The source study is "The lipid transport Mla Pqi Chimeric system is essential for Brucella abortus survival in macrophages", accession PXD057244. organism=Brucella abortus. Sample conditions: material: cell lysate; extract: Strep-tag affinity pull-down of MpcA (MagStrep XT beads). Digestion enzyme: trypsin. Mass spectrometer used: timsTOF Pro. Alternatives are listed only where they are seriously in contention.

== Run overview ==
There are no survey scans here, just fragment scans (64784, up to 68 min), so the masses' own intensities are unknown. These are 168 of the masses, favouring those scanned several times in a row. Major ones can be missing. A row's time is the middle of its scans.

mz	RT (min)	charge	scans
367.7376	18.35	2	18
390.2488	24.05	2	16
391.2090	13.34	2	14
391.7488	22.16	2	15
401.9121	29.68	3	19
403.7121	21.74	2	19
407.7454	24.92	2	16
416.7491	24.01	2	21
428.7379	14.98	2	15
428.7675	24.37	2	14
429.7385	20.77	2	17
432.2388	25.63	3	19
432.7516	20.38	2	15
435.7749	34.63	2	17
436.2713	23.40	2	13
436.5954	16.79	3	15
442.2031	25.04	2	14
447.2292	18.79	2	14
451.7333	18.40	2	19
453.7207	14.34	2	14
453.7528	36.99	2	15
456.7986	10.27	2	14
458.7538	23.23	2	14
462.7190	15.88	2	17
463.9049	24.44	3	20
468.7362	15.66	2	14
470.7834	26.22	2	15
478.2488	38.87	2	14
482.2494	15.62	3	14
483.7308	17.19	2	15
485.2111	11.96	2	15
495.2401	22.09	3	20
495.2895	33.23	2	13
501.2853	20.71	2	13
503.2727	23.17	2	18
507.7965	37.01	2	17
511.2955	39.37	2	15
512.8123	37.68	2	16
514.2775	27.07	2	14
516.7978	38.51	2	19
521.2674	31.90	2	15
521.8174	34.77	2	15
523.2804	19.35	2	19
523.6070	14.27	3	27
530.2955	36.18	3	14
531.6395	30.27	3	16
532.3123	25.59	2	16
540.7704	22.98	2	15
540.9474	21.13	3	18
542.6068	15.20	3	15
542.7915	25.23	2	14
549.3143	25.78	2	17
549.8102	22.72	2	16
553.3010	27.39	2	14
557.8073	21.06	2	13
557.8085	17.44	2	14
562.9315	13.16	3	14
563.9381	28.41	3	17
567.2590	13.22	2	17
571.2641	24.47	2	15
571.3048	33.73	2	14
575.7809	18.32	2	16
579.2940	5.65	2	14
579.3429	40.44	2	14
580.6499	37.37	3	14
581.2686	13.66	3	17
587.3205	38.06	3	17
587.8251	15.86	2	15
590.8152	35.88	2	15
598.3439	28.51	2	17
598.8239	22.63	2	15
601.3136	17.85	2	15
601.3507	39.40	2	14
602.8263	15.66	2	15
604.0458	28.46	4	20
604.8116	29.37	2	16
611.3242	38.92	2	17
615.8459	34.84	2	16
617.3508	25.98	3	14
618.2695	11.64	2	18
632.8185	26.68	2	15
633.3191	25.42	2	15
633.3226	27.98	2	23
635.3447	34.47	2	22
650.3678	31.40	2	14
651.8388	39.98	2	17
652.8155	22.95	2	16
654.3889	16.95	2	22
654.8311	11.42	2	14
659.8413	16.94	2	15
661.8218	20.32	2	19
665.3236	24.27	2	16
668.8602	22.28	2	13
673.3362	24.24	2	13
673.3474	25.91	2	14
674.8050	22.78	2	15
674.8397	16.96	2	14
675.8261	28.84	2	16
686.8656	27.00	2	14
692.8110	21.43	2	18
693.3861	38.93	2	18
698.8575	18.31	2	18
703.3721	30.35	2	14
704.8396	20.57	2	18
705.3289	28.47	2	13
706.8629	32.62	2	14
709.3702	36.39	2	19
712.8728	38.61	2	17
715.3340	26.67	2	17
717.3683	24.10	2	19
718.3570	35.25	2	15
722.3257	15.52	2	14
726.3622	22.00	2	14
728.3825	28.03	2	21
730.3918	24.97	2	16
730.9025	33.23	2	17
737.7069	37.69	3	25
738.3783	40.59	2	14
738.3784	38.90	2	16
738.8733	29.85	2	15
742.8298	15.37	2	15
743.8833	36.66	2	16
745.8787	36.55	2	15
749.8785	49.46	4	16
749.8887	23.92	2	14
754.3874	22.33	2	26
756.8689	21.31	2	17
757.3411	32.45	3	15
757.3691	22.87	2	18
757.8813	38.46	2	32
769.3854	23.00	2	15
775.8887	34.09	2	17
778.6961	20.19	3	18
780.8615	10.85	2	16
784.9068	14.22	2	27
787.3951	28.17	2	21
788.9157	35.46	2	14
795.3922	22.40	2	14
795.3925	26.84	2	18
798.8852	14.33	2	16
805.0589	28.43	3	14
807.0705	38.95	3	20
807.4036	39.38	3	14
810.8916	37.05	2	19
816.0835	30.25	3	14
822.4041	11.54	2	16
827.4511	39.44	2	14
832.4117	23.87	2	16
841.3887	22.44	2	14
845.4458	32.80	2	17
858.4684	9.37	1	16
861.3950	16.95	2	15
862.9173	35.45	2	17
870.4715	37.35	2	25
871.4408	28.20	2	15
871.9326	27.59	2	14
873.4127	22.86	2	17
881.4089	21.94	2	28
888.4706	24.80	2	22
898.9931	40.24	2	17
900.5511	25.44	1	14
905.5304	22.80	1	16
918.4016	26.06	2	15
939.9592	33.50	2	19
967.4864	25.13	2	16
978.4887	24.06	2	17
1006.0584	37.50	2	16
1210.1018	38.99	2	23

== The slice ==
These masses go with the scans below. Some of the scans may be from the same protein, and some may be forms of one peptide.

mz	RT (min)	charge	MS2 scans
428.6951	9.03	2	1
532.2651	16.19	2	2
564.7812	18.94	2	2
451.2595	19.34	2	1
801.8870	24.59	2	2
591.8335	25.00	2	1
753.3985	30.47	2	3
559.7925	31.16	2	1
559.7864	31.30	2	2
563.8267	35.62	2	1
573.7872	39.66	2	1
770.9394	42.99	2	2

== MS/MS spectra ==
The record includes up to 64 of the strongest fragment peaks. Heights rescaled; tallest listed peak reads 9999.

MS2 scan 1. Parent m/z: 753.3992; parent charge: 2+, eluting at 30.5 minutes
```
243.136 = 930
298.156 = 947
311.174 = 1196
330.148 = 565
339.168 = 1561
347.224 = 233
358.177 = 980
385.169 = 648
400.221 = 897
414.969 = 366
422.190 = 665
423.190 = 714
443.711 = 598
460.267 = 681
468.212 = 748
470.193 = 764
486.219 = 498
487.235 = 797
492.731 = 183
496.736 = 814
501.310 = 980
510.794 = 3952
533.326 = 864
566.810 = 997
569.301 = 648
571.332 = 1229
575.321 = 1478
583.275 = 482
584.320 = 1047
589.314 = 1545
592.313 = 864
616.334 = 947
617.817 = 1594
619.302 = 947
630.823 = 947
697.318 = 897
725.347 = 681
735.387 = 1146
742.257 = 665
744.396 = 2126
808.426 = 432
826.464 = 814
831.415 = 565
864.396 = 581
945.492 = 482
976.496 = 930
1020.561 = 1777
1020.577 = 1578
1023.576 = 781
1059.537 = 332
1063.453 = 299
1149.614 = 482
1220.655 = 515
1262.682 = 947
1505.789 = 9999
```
Suggested sequence: ENLEPVQHVWVR
Chance of being right: 90%
Protein: Acyl-CoA thioesterase 2 (tesB, Q57AZ8)
Marked peaks:
prec: 1505.789
y8++: 510.794
prec-H2O++: 744.396
y8: 1020.577
b3-H2O: 339.168
y9++: 575.321
y10: 1262.682
b4-H2O: 468.212
y3: 460.267
b4: 486.219
b5: 583.275
y9: 1149.614

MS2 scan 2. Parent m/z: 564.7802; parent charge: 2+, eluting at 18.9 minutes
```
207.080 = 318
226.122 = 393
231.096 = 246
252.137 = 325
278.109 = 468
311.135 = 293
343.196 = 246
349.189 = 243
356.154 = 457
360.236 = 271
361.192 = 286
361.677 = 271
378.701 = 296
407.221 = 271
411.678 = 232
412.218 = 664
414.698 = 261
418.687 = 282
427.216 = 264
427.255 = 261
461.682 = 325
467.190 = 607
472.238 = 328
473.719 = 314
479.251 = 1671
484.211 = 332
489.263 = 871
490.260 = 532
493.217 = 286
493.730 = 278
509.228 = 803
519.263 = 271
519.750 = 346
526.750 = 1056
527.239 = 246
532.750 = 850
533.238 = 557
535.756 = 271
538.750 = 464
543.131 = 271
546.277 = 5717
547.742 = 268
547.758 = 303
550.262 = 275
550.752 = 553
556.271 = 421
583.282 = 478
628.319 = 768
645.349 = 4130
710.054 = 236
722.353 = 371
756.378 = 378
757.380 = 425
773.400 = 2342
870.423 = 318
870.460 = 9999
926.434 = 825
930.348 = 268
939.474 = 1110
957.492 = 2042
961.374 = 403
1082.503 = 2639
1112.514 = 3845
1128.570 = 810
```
Suggested sequence: GNSPQVGWQR
Chance of being right: 99%
Protein: Acyl-CoA thioesterase 2 (tesB, Q57AZ8)
Marked peaks:
y7: 870.460
y4: 546.277
y5: 645.349
y6: 773.400
y8: 957.492
y8++: 479.251
y8-H2O: 939.474
y3: 489.263
y5-NH3: 628.319
internal SPQV: 412.218
b5-NH3: 467.190
b6: 583.282
b4: 356.154
prec-NH3++: 556.271
y6-NH3: 756.378
b5: 484.211
y3-NH3: 472.238
y7-NH3++: 427.216

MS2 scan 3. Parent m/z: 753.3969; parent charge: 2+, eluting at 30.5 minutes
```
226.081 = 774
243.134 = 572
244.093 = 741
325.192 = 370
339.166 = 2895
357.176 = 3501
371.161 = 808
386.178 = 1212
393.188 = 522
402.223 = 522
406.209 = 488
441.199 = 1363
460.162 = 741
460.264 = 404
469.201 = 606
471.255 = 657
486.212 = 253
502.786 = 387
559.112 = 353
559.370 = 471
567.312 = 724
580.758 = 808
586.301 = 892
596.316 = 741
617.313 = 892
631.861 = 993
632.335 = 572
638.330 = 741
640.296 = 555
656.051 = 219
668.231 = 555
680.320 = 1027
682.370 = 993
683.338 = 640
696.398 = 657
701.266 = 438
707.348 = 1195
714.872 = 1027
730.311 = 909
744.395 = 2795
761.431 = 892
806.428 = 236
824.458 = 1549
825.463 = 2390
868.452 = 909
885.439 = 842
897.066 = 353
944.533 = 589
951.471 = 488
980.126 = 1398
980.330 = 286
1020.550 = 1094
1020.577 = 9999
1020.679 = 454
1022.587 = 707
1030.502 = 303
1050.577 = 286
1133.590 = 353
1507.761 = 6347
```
The same precursor as scan 1 and at about the same time. Recurring here: scan 1's b4, y3 and y8.
Suggested sequence: ENLEPVQHVWVR
Chance of being right: 99%
Protein: Acyl-CoA thioesterase 2 (tesB, Q57AZ8)
Marked peaks:
y8: 1020.577
b3: 357.176
b3-H2O: 339.166
prec-H2O++: 744.395
y6: 824.458
y10++: 631.861
b2-H2O: 226.081
b2: 244.093
y5: 696.398
b4-NH3: 469.201
y3: 460.264
b4: 486.212

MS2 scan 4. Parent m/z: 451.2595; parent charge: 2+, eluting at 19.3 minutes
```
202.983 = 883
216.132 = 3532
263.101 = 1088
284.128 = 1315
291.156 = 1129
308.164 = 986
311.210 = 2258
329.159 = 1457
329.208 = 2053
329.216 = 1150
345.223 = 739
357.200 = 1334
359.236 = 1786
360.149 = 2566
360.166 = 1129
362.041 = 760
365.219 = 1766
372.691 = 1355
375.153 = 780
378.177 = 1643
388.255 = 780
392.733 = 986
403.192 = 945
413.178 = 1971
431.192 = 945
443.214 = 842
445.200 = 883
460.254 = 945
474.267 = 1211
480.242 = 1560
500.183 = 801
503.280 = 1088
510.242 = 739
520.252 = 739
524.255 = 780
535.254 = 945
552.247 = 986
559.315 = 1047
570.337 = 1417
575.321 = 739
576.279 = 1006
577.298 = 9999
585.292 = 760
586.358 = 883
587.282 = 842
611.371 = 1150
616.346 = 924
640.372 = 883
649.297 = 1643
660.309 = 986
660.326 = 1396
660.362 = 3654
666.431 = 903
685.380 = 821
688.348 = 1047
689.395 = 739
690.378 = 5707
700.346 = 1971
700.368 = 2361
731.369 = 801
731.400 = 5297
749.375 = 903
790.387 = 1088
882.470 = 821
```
Suggested sequence: AVATVDGIR
Chance of being right: 90%
Protein: Glutamine amidotransferase domain-containing protein (BruAb1_1548, Q57BV9)
Marked peaks:
y7: 731.400
y6: 660.362
y7-H2O++: 357.200
y5: 559.315
y4: 460.254
y4-NH3: 443.214
y3: 345.223

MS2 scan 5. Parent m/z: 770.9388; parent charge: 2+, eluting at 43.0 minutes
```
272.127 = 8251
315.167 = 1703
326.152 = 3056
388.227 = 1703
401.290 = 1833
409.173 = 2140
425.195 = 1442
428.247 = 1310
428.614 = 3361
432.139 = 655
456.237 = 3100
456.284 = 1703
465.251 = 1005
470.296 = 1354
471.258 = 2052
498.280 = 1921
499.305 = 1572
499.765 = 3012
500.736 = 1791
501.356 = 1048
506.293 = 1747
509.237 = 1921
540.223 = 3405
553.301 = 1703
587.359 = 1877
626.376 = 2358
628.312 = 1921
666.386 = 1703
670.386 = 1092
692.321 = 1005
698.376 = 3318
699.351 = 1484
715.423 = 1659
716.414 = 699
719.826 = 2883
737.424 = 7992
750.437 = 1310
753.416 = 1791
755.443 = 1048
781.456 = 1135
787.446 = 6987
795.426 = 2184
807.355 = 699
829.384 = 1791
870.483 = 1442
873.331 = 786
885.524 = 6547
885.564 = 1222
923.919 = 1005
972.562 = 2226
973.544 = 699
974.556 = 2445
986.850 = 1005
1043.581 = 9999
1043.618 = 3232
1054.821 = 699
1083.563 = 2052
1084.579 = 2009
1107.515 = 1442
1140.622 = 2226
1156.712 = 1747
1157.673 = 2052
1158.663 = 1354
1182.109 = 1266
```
Suggested sequence: DGVLIASVAQEGLIR
Chance of being right: 99%
Protein: Acyl-CoA thioesterase 2 (tesB, Q57AZ8)
Marked peaks:
y10: 1043.581
b3: 272.127
b8-H2O: 737.424
y8: 885.524
y6-NH3: 698.376
y12-H2O++: 626.376
y9: 972.562
b12: 1140.622
b11: 1083.563
y5: 587.359
y3: 401.290
y6: 715.423
b8: 755.443

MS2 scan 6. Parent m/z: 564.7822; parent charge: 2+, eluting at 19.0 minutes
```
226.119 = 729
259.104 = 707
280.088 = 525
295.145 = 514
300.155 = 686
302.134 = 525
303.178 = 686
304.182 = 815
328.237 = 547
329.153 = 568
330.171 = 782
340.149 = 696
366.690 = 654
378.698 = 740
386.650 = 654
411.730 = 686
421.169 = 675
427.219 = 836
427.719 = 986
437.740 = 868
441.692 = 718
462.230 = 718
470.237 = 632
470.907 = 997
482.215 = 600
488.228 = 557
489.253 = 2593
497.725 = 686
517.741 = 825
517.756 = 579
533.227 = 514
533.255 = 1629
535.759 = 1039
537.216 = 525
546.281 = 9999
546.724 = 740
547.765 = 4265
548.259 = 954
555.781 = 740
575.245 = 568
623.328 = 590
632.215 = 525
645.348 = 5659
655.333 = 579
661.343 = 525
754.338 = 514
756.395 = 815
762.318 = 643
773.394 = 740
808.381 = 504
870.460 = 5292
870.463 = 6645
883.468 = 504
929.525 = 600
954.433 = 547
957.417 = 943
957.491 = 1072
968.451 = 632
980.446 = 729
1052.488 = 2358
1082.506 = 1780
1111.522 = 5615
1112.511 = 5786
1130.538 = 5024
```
Same precursor as scan 2 and at about the same time. The peaks in common include scan 2's y3, y4, y5, y7 and y8.
Suggested sequence: GNSPQVGWQR
Chance of being right: 99%
Protein: Acyl-CoA thioesterase 2 (tesB, Q57AZ8)
Marked peaks:
y4: 546.281
y5: 645.348
y7: 870.460
y3: 489.253
y8: 957.491
y7-NH3++: 427.219
y6-NH3++: 378.698
prec-H2O++: 555.781
b3: 259.104
y2: 303.178
b8-H2O: 808.381

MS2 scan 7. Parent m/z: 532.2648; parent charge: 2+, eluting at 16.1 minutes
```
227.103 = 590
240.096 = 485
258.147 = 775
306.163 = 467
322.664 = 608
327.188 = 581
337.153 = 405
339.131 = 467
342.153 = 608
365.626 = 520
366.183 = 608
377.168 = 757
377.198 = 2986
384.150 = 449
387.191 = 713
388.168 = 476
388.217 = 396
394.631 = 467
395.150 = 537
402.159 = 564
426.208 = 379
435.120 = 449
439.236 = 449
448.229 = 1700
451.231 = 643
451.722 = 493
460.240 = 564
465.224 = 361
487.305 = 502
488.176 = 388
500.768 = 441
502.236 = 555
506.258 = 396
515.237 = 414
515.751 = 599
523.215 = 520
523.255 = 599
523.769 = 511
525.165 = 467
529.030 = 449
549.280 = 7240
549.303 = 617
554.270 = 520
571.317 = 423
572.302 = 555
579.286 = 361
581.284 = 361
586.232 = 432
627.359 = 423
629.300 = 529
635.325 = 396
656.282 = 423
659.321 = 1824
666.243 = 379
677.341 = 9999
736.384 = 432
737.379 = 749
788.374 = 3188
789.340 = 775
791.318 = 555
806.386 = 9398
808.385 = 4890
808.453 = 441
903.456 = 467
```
Suggested sequence: SGIEQTAAMR
Chance of being right: 99%
Protein: Acyl-CoA thioesterase 2 (tesB, Q57AZ8)
Marked peaks:
y6: 677.341
y7: 806.386
y5: 549.280
y7-H2O: 788.374
y3: 377.198
y6-H2O: 659.321
y4: 448.229
b3: 258.147
y7-NH3: 789.340
b4: 387.191
y8-H2O++: 451.231
prec-H2O++: 523.255
y8++: 460.240
y8-NH3++: 451.722
y2: 306.163
b5: 515.237

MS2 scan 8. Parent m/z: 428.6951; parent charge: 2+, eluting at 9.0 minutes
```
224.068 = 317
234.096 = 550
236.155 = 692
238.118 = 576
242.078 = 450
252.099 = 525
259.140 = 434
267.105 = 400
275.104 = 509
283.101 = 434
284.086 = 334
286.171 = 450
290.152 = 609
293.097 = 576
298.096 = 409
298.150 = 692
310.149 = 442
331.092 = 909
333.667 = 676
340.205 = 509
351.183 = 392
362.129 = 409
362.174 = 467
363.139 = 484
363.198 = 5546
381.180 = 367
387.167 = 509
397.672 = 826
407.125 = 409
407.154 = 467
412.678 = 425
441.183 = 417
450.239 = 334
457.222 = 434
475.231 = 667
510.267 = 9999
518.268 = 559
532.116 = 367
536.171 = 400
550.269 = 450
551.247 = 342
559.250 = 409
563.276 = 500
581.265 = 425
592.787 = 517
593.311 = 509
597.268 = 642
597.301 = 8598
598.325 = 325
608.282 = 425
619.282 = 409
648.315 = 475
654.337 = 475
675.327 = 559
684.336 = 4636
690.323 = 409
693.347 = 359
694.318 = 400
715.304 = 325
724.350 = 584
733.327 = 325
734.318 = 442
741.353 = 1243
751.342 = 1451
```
Suggested sequence: DGSSFSTR
Chance of being right: 99%
Protein: Acyl-CoA thioesterase 2 (tesB, Q57AZ8)
Marked peaks:
y4: 510.267
y5: 597.301
y3: 363.198
y6: 684.336
y7: 741.353
y6-H2O++: 333.667
y5-H2O++: 290.152
y7-H2O++: 362.174
b3-H2O: 242.078
y2-NH3: 259.140

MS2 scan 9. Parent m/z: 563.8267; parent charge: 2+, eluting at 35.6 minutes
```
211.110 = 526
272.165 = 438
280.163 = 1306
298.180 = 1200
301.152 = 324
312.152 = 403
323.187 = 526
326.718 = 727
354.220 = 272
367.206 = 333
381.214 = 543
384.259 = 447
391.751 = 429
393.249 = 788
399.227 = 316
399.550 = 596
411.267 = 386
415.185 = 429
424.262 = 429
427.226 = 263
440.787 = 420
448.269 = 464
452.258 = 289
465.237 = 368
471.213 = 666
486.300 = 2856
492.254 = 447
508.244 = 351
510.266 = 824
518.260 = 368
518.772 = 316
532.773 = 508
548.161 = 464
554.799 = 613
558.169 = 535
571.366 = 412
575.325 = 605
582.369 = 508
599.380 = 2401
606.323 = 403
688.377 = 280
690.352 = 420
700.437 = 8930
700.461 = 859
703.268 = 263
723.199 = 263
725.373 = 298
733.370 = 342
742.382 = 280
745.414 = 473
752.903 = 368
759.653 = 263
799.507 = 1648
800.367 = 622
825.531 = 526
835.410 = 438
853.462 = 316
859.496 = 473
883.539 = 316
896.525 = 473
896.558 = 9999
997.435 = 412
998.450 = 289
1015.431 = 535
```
Suggested sequence: ETPVTITLPR
Chance of being right: 99%
Protein: Glutamine amidotransferase domain-containing protein (BruAb1_1548, Q57BV9)
Marked peaks:
y8: 896.558
y6: 700.437
y4: 486.300
y5: 599.380
y7: 799.507
b5-H2O: 510.266
y5-NH3: 582.369
a4: 399.227
b4: 427.226

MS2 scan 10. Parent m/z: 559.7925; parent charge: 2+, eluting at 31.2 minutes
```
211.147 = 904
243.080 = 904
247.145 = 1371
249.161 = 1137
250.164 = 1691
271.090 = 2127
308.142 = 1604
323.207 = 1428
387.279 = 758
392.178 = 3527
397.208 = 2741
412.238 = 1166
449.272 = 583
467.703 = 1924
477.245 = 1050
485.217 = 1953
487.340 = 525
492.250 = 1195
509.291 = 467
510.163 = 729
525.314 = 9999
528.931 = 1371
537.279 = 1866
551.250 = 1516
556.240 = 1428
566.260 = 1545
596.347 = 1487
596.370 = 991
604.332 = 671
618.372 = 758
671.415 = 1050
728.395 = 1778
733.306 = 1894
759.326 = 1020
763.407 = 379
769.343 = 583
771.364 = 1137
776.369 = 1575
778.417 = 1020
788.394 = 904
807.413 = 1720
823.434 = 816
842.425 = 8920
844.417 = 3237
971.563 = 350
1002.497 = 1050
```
Suggested sequence: YLDMAPPGVR
Chance of being right: 90%
Protein: Acyl-CoA thioesterase 2 (tesB, Q57AZ8)
Marked peaks:
y5: 525.314
y8: 842.425
b3: 392.178
y6: 596.347
a2: 249.161

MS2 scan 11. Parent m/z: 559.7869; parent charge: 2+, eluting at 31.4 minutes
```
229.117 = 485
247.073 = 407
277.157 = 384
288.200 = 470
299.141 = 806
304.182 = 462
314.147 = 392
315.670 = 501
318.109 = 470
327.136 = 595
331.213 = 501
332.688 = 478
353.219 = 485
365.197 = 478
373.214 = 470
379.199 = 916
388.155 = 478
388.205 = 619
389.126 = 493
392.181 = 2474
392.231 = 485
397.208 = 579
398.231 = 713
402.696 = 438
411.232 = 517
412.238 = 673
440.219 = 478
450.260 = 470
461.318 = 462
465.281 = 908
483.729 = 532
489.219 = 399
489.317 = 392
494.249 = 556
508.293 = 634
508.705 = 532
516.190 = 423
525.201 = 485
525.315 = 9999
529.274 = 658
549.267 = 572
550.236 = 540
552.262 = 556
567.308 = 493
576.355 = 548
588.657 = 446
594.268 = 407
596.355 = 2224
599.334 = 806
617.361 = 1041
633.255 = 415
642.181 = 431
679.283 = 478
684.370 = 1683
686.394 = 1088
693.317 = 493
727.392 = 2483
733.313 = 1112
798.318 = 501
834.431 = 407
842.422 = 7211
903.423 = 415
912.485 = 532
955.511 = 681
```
The same precursor as scan 10 and at about the same time. Shared peaks include that scan's b3, y5, y6 and y8.
Suggested sequence: YLDMAPPGVR
Chance of being right: 99%
Protein: Acyl-CoA thioesterase 2 (tesB, Q57AZ8)
Marked peaks:
y5: 525.315
y8: 842.422
y7: 727.392
b3: 392.181
y6: 596.355
y9: 955.511
y5-NH3: 508.293
y4-NH3: 411.232
y3: 331.213
b5: 594.268
b2: 277.157

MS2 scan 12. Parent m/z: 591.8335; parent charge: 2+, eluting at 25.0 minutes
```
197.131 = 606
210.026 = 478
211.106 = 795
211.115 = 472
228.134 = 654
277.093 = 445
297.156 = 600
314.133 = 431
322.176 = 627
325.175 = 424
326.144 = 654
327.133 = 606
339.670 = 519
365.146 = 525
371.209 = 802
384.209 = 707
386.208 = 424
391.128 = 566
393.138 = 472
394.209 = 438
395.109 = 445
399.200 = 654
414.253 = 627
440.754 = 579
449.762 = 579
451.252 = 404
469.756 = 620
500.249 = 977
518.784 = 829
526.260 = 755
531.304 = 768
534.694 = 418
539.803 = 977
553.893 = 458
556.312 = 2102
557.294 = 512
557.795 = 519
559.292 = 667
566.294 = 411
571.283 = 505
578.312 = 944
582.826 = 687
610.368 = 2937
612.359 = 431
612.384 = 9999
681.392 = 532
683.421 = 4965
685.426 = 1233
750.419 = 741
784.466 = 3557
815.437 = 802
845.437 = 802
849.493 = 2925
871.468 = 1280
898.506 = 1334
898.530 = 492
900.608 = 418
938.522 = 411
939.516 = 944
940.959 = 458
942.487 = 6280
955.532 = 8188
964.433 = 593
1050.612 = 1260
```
Suggested sequence: NLGNTAPVQIR
Chance of being right: 99%
Protein: Glutamine amidotransferase domain-containing protein (BruAb1_1548, Q57BV9)
Marked peaks:
y5: 612.384
y9: 955.532
y6: 683.421
y7: 784.466
y8: 898.506
y10-H2O: 1050.612
b5: 500.249
b2-NH3: 211.106
prec-H2O++: 582.826
b2: 228.134
b4: 399.200
y9-NH3++: 469.756
internal PV: 197.131
y8-H2O++: 440.754
y8++: 449.762
b6: 571.283
y9-NH3: 938.522

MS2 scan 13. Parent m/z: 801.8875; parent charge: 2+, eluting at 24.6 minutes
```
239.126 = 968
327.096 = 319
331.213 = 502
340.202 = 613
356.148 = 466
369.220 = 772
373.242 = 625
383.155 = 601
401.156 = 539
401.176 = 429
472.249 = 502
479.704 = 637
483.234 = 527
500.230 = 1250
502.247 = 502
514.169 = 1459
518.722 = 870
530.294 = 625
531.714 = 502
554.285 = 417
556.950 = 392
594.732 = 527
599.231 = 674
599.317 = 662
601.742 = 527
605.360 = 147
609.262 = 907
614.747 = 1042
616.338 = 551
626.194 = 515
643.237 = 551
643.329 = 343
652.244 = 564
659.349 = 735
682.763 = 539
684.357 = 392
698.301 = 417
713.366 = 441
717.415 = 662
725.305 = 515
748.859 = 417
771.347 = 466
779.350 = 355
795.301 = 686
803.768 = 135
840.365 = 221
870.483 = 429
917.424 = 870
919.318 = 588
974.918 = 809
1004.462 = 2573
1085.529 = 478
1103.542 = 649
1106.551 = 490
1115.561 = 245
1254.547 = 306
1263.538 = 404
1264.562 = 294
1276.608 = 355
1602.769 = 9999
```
Suggested sequence: VN(+0.98)GEVVSEEEAQVGR
Chance of being right: 80%
Protein: Glutamine amidotransferase domain-containing protein (BruAb1_1548, Q57BV9), if the peptide is right
Marked peaks:
y9: 1004.462
b5: 500.230
y8: 917.424
y6: 659.349
y10: 1103.542
y5: 530.294
b4-H2O: 383.155
y3: 331.213
y10-H2O: 1085.529
b12-H2O: 1254.547

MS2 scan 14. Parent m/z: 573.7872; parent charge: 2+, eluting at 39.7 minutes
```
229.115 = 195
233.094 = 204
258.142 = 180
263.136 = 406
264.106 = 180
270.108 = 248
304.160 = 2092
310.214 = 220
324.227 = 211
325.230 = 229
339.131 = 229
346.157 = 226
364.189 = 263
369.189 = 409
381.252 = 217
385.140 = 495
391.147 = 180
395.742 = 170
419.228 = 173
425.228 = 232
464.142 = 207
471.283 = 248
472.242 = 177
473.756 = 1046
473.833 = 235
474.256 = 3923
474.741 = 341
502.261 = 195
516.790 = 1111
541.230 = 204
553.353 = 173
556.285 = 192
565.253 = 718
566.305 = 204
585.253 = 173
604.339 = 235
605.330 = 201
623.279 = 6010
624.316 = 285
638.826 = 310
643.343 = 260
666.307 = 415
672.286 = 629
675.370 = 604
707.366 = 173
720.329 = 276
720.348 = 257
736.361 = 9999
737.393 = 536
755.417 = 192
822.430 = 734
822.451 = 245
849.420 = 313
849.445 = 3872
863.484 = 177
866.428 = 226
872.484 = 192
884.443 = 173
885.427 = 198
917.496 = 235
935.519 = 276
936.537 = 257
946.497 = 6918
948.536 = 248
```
Suggested sequence: no confident match

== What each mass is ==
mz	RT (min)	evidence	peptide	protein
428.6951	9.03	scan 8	DGSSFSTR	tesB
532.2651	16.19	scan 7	SGIEQTAAMR	tesB
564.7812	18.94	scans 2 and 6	GNSPQVGWQR	tesB
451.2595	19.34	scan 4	AVATVDGIR	Glutamine amidotransferase domain-containing protein (Q57BV9)
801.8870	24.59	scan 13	VN(+0.98)GEVVSEEEAQVGR (uncertain)	Glutamine amidotransferase domain-containing protein (Q57BV9), if the peptide is right
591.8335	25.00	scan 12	NLGNTAPVQIR	Glutamine amidotransferase domain-containing protein (Q57BV9)
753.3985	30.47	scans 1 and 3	ENLEPVQHVWVR	tesB
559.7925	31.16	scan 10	YLDMAPPGVR	tesB
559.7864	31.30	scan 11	YLDMAPPGVR	tesB
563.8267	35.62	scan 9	ETPVTITLPR	Glutamine amidotransferase domain-containing protein (Q57BV9)
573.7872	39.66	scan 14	unlabelled	-
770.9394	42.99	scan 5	DGVLIASVAQEGLIR	tesB

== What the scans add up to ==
- Scans 1, 2, 3, 5, 6, 7, 8, 10 and 11: 6 peptides of Acyl-CoA thioesterase 2 (tesB, Q57AZ8). These scans cover residues 7-16, 34-43, 93-100, 151-160, 183-194 and 280-294 of its 300 residues.
- Scans 4, 9 and 12: 3 peptides of Glutamine amidotransferase domain-containing protein (BruAb1_1548, Q57BV9). These scans cover residues 207-217, 233-242 and 266-274 of its 689 residues. Scan 13 may belong here too.